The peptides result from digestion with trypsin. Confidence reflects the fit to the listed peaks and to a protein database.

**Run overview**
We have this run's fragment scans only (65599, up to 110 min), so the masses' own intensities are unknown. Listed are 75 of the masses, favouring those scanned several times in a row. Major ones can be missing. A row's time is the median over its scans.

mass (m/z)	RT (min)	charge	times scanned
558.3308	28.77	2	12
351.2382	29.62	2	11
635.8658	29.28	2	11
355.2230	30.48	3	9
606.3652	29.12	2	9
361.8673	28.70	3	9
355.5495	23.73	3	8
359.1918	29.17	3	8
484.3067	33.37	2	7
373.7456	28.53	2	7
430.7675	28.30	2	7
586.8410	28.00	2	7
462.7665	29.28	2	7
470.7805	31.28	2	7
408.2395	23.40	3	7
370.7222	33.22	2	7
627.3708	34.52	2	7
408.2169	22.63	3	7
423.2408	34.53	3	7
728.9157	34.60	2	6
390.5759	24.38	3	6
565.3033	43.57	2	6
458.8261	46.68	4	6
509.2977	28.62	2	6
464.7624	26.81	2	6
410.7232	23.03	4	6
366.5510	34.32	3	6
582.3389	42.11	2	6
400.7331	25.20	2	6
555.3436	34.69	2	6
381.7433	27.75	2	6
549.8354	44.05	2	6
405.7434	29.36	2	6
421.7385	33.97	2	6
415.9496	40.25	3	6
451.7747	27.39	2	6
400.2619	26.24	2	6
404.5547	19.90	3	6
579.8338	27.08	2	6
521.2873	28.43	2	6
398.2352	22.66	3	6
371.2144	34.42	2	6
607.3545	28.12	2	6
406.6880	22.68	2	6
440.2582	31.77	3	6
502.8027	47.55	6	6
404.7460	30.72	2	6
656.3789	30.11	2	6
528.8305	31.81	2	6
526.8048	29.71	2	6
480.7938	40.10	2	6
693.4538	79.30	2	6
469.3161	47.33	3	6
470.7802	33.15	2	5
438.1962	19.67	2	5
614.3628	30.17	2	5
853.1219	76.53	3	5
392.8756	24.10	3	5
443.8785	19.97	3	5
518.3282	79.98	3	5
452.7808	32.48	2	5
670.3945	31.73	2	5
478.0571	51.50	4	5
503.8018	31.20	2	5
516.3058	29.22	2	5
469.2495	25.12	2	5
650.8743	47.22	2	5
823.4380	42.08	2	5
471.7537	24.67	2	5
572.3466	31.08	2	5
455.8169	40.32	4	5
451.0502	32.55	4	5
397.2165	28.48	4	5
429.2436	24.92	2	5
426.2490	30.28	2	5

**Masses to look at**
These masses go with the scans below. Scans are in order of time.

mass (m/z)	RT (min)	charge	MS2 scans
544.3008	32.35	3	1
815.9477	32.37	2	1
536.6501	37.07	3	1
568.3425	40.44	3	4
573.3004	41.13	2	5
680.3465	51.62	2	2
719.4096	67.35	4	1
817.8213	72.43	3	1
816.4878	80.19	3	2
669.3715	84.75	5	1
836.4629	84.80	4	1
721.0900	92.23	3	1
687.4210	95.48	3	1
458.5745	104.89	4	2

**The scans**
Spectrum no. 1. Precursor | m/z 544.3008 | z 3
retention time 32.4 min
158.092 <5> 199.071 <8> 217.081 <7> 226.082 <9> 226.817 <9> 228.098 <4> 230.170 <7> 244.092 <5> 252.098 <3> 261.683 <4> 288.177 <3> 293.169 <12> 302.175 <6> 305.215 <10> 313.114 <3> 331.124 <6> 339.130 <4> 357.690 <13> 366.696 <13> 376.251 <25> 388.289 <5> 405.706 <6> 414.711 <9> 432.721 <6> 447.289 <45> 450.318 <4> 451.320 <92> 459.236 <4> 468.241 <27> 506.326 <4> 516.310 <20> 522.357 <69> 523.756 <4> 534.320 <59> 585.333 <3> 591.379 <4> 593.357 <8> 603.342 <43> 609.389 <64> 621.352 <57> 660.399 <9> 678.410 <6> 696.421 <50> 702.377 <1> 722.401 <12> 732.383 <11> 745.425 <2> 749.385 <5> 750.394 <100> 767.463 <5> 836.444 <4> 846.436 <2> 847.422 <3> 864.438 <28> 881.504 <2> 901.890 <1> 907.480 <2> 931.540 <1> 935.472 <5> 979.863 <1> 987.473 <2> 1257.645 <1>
Proposed sequence: (+304.21)-AASSENASSAK(+304.21)
Probability: 99%
Competing matches: nothing close
Ion assignments: 199.071 is SE-H2O internal; 217.081 is SE internal; 226.082 is EN-H2O internal; 244.092 is EN internal; 261.683 is y2++; 305.215 is cleaved tag; 313.114 is SEN-H2O internal; 331.124 is SEN internal; 376.251 is b1; 447.289 is b2; 451.320 is y1; 506.326 is a3; 516.310 is b3-H2O; 522.357 is y2; 534.320 is b3; 591.379 is y3-H2O; 593.357 is a4; 603.342 is b4-H2O; 609.389 is y3; 621.352 is b4; 678.410 is y4-H2O; 696.421 is y4; 722.401 is a5; 732.383 is b5-H2O; 750.394 is b5; 767.463 is y5; 836.444 is a6; 864.438 is b6; 881.504 is y6; 907.480 is a7; 935.472 is b7

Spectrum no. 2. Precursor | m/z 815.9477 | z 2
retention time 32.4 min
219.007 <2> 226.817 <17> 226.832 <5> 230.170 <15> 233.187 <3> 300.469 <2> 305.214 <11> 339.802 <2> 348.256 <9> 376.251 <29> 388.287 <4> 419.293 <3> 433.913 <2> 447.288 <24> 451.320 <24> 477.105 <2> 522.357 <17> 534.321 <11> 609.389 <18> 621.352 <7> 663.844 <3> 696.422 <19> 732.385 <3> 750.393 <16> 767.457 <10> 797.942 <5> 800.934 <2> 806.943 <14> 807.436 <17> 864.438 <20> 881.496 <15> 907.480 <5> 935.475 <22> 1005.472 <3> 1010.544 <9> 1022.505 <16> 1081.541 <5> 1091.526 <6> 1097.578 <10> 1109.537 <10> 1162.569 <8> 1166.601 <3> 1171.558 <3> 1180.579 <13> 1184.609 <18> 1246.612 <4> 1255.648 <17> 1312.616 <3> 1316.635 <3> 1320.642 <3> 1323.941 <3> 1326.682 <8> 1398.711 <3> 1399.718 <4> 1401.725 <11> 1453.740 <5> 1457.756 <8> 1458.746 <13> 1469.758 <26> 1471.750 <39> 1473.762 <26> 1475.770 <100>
Same neutral mass as scan 1, in a different charge state and at about the same time. The peaks in common include that scan's b6, b7, y1, y2, y3, y4, y5 and y6.
Proposed sequence: (+304.21)-AASSENASSAK(+304.21)
Probability: 99%
Competing matches: nothing close
Ion assignments: 305.214 is cleaved tag; 348.256 is a1; 376.251 is b1; 419.293 is a2; 447.288 is b2; 451.320 is y1; 522.357 is y2; 534.321 is b3; 609.389 is y3; 621.352 is b4; 696.422 is y4; 732.385 is b5-H2O; 750.393 is b5; 767.457 is y5; 806.943 is precursor-H2O++; 807.436 is precursor-NH3++; 864.438 is b6; 881.496 is y6; 907.480 is a7; 935.475 is b7; 1005.472 is b8-NH3; 1010.544 is y7; 1022.505 is b8; 1081.541 is a9; 1091.526 is b9-H2O; 1097.578 is y8; 1109.537 is b9; 1162.569 is b10-H2O; 1166.601 is y9-H2O; 1180.579 is b10; 1184.609 is y9; 1255.648 is y10

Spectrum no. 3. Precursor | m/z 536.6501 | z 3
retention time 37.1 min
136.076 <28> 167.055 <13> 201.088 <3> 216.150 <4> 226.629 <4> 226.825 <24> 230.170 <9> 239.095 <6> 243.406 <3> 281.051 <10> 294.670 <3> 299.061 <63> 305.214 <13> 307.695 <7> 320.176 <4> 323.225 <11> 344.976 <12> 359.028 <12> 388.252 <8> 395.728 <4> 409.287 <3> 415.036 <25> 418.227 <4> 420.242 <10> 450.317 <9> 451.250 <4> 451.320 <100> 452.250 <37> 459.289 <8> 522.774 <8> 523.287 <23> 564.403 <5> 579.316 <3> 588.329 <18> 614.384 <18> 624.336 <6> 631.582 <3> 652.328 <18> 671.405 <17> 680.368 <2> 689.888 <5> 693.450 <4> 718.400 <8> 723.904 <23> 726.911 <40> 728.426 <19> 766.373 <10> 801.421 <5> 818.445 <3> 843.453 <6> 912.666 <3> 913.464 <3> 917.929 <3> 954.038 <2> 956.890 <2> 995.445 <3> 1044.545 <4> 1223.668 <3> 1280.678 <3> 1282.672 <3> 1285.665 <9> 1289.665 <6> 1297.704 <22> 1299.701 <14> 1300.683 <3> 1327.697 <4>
Proposed sequence: (+304.21)-DRQNPEIK(+304.21)
Probability: 70%
Competing matches: nothing close
Ion assignments: 305.214 is cleaved tag; 420.242 is b1; 451.320 is y1; 522.774 is b6++; 564.403 is y2; 579.316 is b7++; 693.450 is y3; 801.421 is b4-NH3; 818.445 is b4; 1044.545 is b6

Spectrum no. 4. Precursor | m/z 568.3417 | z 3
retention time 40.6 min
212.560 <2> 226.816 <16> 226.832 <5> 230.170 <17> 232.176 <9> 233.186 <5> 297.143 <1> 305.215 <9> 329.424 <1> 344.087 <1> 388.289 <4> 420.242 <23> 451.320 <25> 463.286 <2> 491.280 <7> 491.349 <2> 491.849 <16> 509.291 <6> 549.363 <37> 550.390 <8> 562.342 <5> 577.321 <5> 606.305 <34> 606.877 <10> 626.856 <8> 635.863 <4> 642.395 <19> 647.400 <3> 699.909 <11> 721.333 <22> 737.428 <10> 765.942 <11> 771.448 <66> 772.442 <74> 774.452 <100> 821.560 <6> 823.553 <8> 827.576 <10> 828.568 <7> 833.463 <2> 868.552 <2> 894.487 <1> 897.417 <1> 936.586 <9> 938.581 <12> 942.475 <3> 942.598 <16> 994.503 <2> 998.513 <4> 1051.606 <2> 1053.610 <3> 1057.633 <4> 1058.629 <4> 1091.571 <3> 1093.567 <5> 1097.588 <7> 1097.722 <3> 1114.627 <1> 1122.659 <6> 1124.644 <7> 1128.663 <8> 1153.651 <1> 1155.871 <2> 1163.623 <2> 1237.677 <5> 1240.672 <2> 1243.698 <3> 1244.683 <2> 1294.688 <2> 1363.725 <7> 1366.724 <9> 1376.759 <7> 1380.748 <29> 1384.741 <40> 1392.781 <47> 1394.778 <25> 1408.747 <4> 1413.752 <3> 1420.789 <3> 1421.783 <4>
Proposed sequence: (+304.21)-DAN(+0.98)DK(+304.21)VK(+304.21)
Probability: 99%
Competing matches: nothing close
Ion assignments: 305.215 is cleaved tag; 420.242 is b1; 451.320 is y1; 463.286 is a2; 491.280 is b2; 491.849 is y3++; 549.363 is y4++; 550.390 is y2; 562.342 is precursor-H2O+++; 577.321 is b5++; 606.305 is b3; 606.877 is y5++; 626.856 is b6++; 642.395 is y6++; 721.333 is b4; 1097.722 is y4

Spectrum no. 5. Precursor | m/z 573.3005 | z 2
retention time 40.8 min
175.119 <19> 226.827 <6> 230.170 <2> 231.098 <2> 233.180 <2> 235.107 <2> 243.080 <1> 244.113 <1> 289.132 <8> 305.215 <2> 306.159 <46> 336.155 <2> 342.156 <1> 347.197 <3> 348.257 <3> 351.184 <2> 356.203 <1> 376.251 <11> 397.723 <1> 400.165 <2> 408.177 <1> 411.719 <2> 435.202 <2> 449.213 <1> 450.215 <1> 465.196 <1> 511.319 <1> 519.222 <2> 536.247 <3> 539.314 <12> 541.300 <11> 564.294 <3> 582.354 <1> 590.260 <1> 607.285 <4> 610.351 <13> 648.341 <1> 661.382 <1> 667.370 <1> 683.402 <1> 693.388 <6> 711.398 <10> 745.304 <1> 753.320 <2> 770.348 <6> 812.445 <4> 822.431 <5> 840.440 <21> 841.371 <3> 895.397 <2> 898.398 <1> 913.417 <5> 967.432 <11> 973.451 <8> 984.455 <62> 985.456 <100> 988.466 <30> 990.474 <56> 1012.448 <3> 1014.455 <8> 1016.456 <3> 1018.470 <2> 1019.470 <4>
Proposed sequence: (+304.21)-AYATEMR
Probability: 99%
Competing matches: nothing close
Ion assignments: 175.119 is y1; 289.132 is y2-NH3; 305.215 is cleaved tag; 306.159 is y2; 336.155 is YAT internal; 348.257 is a1; 376.251 is b1; 435.202 is y3; 465.196 is YATE internal; 511.319 is a2; 519.222 is y4-NH3; 536.247 is y4; 539.314 is b2; 564.294 is precursor-H2O++; 582.354 is a3; 590.260 is y5-NH3; 607.285 is y5; 610.351 is b3; 683.402 is a4; 693.388 is b4-H2O; 711.398 is b4; 753.320 is y6-NH3; 770.348 is y6; 812.445 is a5; 822.431 is b5-H2O; 840.440 is b5

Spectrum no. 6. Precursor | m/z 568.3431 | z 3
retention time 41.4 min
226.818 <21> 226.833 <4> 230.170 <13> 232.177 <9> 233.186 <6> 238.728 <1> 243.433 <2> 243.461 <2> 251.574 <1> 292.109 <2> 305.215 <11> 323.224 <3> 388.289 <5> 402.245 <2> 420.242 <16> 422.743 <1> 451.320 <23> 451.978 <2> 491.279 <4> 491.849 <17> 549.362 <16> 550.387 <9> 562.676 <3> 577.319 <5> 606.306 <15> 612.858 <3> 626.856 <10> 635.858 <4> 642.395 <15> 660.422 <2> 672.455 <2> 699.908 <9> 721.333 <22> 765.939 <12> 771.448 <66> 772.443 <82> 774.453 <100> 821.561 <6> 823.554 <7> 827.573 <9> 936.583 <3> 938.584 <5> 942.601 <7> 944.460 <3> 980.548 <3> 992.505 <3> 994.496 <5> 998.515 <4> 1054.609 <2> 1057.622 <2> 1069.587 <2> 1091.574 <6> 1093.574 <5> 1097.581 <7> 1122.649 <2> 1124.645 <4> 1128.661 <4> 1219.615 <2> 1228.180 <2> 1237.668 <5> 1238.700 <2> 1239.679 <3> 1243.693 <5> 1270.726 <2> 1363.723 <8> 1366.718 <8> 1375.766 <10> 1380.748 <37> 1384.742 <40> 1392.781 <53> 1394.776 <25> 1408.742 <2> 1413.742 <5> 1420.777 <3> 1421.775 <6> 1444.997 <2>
The same precursor as scan 4. Recurring here: that scan's b4, b5++, b6++, y1, y2, y3++, y4++ and y6++.
Proposed sequence: (+304.21)-DAN(+0.98)DK(+304.21)VK(+304.21)
Probability: 99%
Competing matches: nothing close
Ion assignments: 305.215 is cleaved tag; 420.242 is b1; 451.320 is y1; 491.279 is b2; 491.849 is y3++; 549.362 is y4++; 550.387 is y2; 577.319 is b5++; 606.306 is b3; 626.856 is b6++; 642.395 is y6++; 721.333 is b4

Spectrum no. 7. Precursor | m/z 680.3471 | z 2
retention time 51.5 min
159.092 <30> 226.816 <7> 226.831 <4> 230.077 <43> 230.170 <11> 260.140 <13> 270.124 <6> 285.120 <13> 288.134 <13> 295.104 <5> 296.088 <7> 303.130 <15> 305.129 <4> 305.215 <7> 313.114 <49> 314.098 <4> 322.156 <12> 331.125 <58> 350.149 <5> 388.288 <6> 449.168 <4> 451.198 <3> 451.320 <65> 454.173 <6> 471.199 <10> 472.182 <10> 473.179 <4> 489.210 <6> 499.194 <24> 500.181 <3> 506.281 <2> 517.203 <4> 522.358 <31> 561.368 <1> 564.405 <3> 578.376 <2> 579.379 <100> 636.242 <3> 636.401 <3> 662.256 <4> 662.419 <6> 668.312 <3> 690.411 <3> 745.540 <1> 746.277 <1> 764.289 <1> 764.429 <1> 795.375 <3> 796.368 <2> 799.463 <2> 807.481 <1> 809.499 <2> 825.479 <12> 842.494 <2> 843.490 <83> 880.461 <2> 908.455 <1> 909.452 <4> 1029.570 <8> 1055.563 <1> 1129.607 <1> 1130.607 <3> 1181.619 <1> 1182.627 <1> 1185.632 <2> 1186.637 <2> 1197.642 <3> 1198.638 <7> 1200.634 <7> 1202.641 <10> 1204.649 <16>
Proposed sequence: DNTWYTGAK(+304.21)
Probability: 99%
Competing matches: nothing close
Ion assignments: 159.092 is imm. W; 230.077 is b2; 260.140 is TW-CO internal; 270.124 is TW-H2O internal; 288.134 is TW internal; 303.130 is a3; 305.215 is cleaved tag; 313.114 is b3-H2O; 314.098 is b3-NH3; 322.156 is WY-CO internal; 331.125 is b3; 350.149 is WY internal; 451.198 is TWY internal; 451.320 is y1; 489.210 is a4; 499.194 is b4-H2O; 500.181 is b4-NH3; 506.281 is y6-H2O++; 517.203 is b4; 522.358 is y2; 561.368 is y3-H2O; 579.379 is y3; 662.256 is b5-H2O; 662.419 is y4-H2O; 764.289 is b6-NH3; 825.479 is y5-H2O; 843.490 is y5; 1029.570 is y6; 1130.607 is y7

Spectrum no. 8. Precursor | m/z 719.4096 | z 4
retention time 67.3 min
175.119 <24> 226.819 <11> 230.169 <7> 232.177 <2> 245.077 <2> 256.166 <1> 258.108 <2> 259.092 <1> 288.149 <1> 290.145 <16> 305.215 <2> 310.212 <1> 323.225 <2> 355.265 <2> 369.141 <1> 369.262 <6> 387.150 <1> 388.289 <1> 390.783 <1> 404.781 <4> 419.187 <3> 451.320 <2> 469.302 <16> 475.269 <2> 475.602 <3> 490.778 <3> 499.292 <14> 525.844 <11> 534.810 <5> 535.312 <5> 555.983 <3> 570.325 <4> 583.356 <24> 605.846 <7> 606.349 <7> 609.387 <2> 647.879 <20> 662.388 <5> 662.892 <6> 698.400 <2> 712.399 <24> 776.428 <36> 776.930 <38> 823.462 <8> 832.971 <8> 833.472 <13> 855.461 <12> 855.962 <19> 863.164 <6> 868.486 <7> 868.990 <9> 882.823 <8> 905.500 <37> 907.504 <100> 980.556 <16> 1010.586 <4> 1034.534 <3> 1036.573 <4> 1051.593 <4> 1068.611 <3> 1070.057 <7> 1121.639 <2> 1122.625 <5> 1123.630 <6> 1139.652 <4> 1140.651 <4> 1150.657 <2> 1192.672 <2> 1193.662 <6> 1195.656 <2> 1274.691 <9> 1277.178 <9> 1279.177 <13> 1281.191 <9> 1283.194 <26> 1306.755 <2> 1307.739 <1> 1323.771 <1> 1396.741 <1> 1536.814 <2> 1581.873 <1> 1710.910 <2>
Proposed sequence: (+304.21)-K(+304.21)AEIDEEQLAAAPVIIREDR
Probability: 99%
Competing matches: nothing close
Ion assignments: 175.119 is y1; 245.077 is DE internal; 256.166 is LAA internal; 258.108 is EQ internal; 259.092 is EE internal; 288.149 is y4++; 290.145 is y2; 305.215 is cleaved tag; 310.212 is PVI internal; 369.141 is EEQ-H2O internal; 369.262 is b1++; 387.150 is EEQ internal; 404.781 is b2++; 419.187 is y3; 469.302 is b3++; 490.778 is y8-NH3++; 499.292 is y8++; 525.844 is b4++; 534.810 is y9++; 535.312 is y9++ M+1; 570.325 is y10++; 583.356 is b5++; 605.846 is y11++; 606.349 is y11++ M+1; 647.879 is b6++; 662.388 is y12++; 662.892 is y12++ M+1; 712.399 is b7++; 776.428 is b8++; 776.930 is b8++ M+1; 832.971 is b9++; 833.472 is b9++ M+1; 855.461 is y15++; 855.962 is y15++ M+1; 868.486 is b10++; 868.990 is b10++ M+1; 980.556 is y8-NH3; 1051.593 is y9-NH3; 1068.611 is y9; 1121.639 is y10-H2O; 1122.625 is y10-NH3; 1123.630 is y10-NH3 M+1; 1139.652 is y10; 1140.651 is y10 M+1; 1150.657 is b16++; 1192.672 is y11-H2O; 1193.662 is y11-NH3; 1306.755 is y12-NH3; 1323.771 is y12

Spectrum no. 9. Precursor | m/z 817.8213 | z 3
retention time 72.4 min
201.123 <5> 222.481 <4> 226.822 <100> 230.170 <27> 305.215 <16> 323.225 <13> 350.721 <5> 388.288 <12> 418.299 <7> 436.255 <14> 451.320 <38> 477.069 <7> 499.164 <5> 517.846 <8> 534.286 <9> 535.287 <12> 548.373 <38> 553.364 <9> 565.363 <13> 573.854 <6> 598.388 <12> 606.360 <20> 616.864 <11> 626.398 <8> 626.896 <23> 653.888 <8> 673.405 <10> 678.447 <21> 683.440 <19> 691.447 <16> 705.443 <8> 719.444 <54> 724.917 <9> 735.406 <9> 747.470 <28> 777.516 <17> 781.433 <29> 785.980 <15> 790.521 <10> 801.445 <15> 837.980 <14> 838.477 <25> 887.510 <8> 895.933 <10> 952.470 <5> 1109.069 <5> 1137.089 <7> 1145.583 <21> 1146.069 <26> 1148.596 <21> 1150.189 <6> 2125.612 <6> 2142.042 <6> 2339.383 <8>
Proposed sequence: (+304.21)-FK(+304.21)GGFSTNNIVLNK(+304.21)
Probability: 95%
Competing matches: nothing close
Ion assignments: 305.215 is cleaved tag; 451.320 is y1; 565.363 is y2; 616.864 is b6++; 653.888 is y9++; 678.447 is y3; 777.516 is y4; 781.433 is b9++; 837.980 is b10++; 838.477 is b10++ M+1; 887.510 is b11++

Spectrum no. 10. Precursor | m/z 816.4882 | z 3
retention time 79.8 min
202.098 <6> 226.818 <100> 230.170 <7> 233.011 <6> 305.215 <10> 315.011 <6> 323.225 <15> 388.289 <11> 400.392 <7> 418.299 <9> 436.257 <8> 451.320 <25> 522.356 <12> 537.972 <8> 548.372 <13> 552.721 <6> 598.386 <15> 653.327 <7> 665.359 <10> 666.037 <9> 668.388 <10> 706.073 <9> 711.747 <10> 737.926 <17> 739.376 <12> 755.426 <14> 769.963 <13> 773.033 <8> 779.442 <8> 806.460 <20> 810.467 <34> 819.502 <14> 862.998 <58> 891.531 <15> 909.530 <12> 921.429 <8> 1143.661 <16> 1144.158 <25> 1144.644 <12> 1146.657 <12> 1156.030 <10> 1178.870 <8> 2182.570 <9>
Proposed sequence: (+304.21)-MQTIINTK(+304.21)VPDFK(+304.21)
Probability: 95%
Competing matches: nothing close
Ion assignments: 305.215 is cleaved tag; 436.257 is b1; 451.320 is y1; 598.386 is y2; 665.359 is b3; 769.963 is b8++; 810.467 is y4; 819.502 is b9++; 891.531 is b5; 909.530 is y5

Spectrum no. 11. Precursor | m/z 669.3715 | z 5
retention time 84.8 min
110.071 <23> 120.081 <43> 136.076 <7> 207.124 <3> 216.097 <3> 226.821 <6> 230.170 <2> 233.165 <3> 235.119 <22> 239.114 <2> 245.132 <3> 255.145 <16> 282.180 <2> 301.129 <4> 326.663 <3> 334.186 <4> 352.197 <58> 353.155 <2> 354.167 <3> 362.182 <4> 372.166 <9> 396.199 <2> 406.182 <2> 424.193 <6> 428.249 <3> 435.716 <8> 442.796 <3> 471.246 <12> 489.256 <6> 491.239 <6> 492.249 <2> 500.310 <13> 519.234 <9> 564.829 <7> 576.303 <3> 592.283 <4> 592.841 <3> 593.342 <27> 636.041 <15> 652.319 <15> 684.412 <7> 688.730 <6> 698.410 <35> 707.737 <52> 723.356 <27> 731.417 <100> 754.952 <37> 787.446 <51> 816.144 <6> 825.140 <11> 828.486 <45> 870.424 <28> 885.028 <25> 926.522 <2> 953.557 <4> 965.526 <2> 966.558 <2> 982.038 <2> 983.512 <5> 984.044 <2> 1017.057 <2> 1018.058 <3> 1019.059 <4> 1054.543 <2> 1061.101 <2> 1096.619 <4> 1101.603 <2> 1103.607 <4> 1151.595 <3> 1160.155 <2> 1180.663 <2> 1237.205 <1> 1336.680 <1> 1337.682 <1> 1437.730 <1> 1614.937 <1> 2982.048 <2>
Proposed sequence: (+304.21)-FK(+304.21)DEGPILFIHTGGAPALFAYHPHV
Probability: 99%
Competing matches: nothing close
Ion assignments: 110.071 is imm. H; 120.081 is imm. F; 136.076 is imm. Y; 207.124 is HP-CO internal; 216.097 is TGG internal; 235.119 is HP internal; 239.114 is HT internal; 245.132 is y4++; 255.145 is y2; 282.180 is PAL internal; 301.129 is YH internal; 326.663 is y5++; 334.186 is y3-H2O; 352.197 is y3; 353.155 is HTGG internal; 362.182 is y6++; 372.166 is AYH internal; 435.716 is y7++; 442.796 is b2++; 471.246 is y4-H2O; 489.256 is y4; 500.310 is b3++; 519.234 is FAYH internal; 564.829 is b4++; 576.303 is y10++; 593.342 is b5++; 636.041 is b11+++; 652.319 is y5; 688.730 is b13+++; 698.410 is b7++; 707.737 is b14+++; 723.356 is y6; 731.417 is b15+++; 754.952 is b8++; 787.446 is b17+++; 825.140 is b18+++; 828.486 is b9++; 870.424 is y7; 885.028 is b10++; 953.557 is b11++; 983.512 is y8; 1054.543 is y9; 1061.101 is b14++; 1096.619 is b15++; 1151.595 is y10; 1180.663 is b17++; 1237.205 is b18++; 1336.680 is y13; 1337.682 is y13 M+1; 1437.730 is y14

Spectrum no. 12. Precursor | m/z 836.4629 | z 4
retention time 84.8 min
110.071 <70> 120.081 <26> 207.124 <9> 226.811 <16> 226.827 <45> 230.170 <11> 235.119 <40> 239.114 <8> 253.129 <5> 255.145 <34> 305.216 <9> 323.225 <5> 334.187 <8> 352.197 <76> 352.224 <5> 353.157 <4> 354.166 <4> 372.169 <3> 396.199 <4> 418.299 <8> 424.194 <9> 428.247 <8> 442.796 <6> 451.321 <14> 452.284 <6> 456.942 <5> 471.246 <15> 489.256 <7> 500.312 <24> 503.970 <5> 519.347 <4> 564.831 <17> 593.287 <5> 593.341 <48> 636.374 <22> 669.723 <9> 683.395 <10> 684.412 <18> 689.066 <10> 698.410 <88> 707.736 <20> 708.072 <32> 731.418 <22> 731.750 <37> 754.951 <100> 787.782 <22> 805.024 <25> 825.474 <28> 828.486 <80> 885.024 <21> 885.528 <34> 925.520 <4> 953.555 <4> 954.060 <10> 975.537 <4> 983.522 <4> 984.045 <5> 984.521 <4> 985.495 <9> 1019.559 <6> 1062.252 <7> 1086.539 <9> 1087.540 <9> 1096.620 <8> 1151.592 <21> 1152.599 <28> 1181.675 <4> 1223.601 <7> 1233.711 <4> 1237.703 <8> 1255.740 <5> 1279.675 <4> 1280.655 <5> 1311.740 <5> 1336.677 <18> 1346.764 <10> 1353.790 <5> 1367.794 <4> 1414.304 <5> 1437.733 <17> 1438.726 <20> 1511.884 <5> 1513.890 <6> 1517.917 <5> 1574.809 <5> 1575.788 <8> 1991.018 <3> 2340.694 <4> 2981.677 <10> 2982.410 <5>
The same neutral mass as scan 11, at another charge and at about the same time. Recurring here: scan 11's b15++, b15+++, y2, y3, y4, y10, y13 and y14.
Proposed sequence: (+304.21)-FK(+304.21)DEGPILFIHTGGAPALFAYHPHV
Probability: 99%
Competing matches: nothing close
Ion assignments: 110.071 is imm. H; 120.081 is imm. F; 207.124 is HP-CO internal; 235.119 is HP internal; 239.114 is HT internal; 255.145 is y2; 305.216 is cleaved tag; 334.187 is y3-H2O; 352.197 is y3; 353.157 is HTGG internal; 372.169 is AYH internal; 442.796 is b2++; 452.284 is b1; 471.246 is y4-H2O; 489.256 is y4; 500.312 is b3++; 564.831 is b4++; 593.341 is b5++; 669.723 is b12+++; 698.410 is b7++; 707.736 is b14+++; 708.072 is b14+++ M+1; 731.418 is b15+++; 731.750 is b15+++ M+1; 754.951 is b8++; 828.486 is b9++; 885.024 is b10++; 885.528 is b10++ M+1; 953.555 is b11++; 1096.620 is b15++; 1151.592 is y10; 1152.599 is y10 M+1; 1336.677 is y13; 1437.733 is y14; 1438.726 is y14 M+1

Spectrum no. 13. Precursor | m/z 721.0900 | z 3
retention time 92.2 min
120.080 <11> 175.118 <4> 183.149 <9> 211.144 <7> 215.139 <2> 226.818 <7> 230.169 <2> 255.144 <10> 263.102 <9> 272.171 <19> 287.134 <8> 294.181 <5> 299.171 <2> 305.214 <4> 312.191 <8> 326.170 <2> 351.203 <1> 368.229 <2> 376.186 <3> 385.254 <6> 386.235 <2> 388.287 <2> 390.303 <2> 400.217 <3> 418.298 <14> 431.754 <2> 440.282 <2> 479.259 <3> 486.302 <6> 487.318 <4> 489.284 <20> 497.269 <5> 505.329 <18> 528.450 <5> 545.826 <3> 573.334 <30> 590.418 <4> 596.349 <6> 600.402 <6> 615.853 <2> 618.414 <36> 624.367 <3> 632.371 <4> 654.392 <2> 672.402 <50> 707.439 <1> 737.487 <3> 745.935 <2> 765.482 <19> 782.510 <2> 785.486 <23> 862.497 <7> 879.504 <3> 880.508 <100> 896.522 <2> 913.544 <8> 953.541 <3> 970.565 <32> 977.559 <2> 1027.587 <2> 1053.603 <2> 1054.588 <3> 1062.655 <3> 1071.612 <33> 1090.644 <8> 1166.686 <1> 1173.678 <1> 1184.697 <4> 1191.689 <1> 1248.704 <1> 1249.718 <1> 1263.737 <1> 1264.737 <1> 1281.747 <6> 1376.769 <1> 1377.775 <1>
Proposed sequence: (+304.21)-LSLFDPLTGQIVSTIPR
Probability: 99%
Competing matches: nothing close
Ion assignments: 120.080 is imm. F; 175.118 is y1; 183.149 is PL-CO internal; 211.144 is PL internal; 215.139 is LT internal; 255.144 is y2-NH3; 263.102 is FD internal; 272.171 is y2; 287.134 is TGQ internal; 294.181 is PLT-H2O internal; 299.171 is GQI internal; 305.214 is cleaved tag; 312.191 is PLT internal; 326.170 is DPL internal; 368.229 is y3-NH3; 376.186 is LFD internal; 385.254 is y3; 390.303 is a1; 400.217 is LTGQ internal; 418.298 is b1; 486.302 is y4; 487.318 is b2-H2O; 497.269 is PLTGQ internal; 505.329 is b2; 573.334 is y5; 590.418 is a3; 600.402 is b3-H2O; 618.414 is b3; 632.371 is y12-H2O++; 654.392 is y6-H2O; 672.402 is y6; 737.487 is a4; 765.482 is b4; 785.486 is y7; 862.497 is b5-H2O; 880.508 is b5; 896.522 is y8-NH3; 913.544 is y8; 953.541 is y9-NH3; 970.565 is y9; 977.559 is b6; 1053.603 is y10-H2O; 1054.588 is y10-NH3; 1062.655 is a7; 1071.612 is y10; 1090.644 is b7; 1166.686 is y11-H2O; 1173.678 is b8-H2O; 1184.697 is y11; 1191.689 is b8; 1248.704 is b9; 1249.718 is b9 M+1; 1263.737 is y12-H2O; 1264.737 is y12-H2O M+1; 1281.747 is y12; 1376.769 is b10; 1377.775 is b10 M+1

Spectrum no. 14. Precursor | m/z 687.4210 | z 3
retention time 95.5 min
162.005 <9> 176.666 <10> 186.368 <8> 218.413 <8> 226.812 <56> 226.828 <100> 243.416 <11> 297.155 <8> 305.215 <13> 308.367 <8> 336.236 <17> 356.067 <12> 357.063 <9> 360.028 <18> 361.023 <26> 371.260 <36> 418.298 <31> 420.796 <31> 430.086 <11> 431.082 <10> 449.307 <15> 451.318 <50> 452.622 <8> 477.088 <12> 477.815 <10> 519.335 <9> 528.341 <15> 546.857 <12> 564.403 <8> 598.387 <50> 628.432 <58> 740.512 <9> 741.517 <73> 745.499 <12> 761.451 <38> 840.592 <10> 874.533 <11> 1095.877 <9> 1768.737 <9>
Proposed sequence: (+304.21)-IPLLVGGTMLYFK(+304.21)
Probability: 99%
Competing matches: nothing close
Ion assignments: 305.215 is cleaved tag; 418.298 is b1; 451.318 is y1; 598.387 is y2; 628.432 is b3; 741.517 is b4; 761.451 is y3; 840.592 is b5; 874.533 is y4

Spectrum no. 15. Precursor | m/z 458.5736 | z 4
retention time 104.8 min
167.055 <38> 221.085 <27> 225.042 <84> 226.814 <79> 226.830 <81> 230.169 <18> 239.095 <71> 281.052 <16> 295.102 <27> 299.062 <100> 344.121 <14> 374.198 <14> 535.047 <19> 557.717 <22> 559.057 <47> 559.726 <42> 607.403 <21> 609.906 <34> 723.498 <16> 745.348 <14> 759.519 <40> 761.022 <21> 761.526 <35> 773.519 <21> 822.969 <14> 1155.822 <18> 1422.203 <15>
Proposed sequence: no peptide assigned

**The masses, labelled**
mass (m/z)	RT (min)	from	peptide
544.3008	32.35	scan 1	(+304.21)-AASSENASSAK(+304.21)
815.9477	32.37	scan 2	(+304.21)-AASSENASSAK(+304.21)
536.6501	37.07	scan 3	(+304.21)-DRQNPEIK(+304.21) (uncertain)
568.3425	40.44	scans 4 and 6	(+304.21)-DAN(+0.98)DK(+304.21)VK(+304.21)
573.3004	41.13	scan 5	(+304.21)-AYATEMR
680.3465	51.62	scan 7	DNTWYTGAK(+304.21)
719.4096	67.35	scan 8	(+304.21)-K(+304.21)AEIDEEQLAAAPVIIREDR
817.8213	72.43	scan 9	(+304.21)-FK(+304.21)GGFSTNNIVLNK(+304.21)
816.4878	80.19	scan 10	(+304.21)-MQTIINTK(+304.21)VPDFK(+304.21)
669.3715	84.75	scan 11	(+304.21)-FK(+304.21)DEGPILFIHTGGAPALFAYHPHV
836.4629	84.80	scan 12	(+304.21)-FK(+304.21)DEGPILFIHTGGAPALFAYHPHV
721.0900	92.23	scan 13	(+304.21)-LSLFDPLTGQIVSTIPR
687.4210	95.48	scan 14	(+304.21)-IPLLVGGTMLYFK(+304.21)
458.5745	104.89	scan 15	unlabelled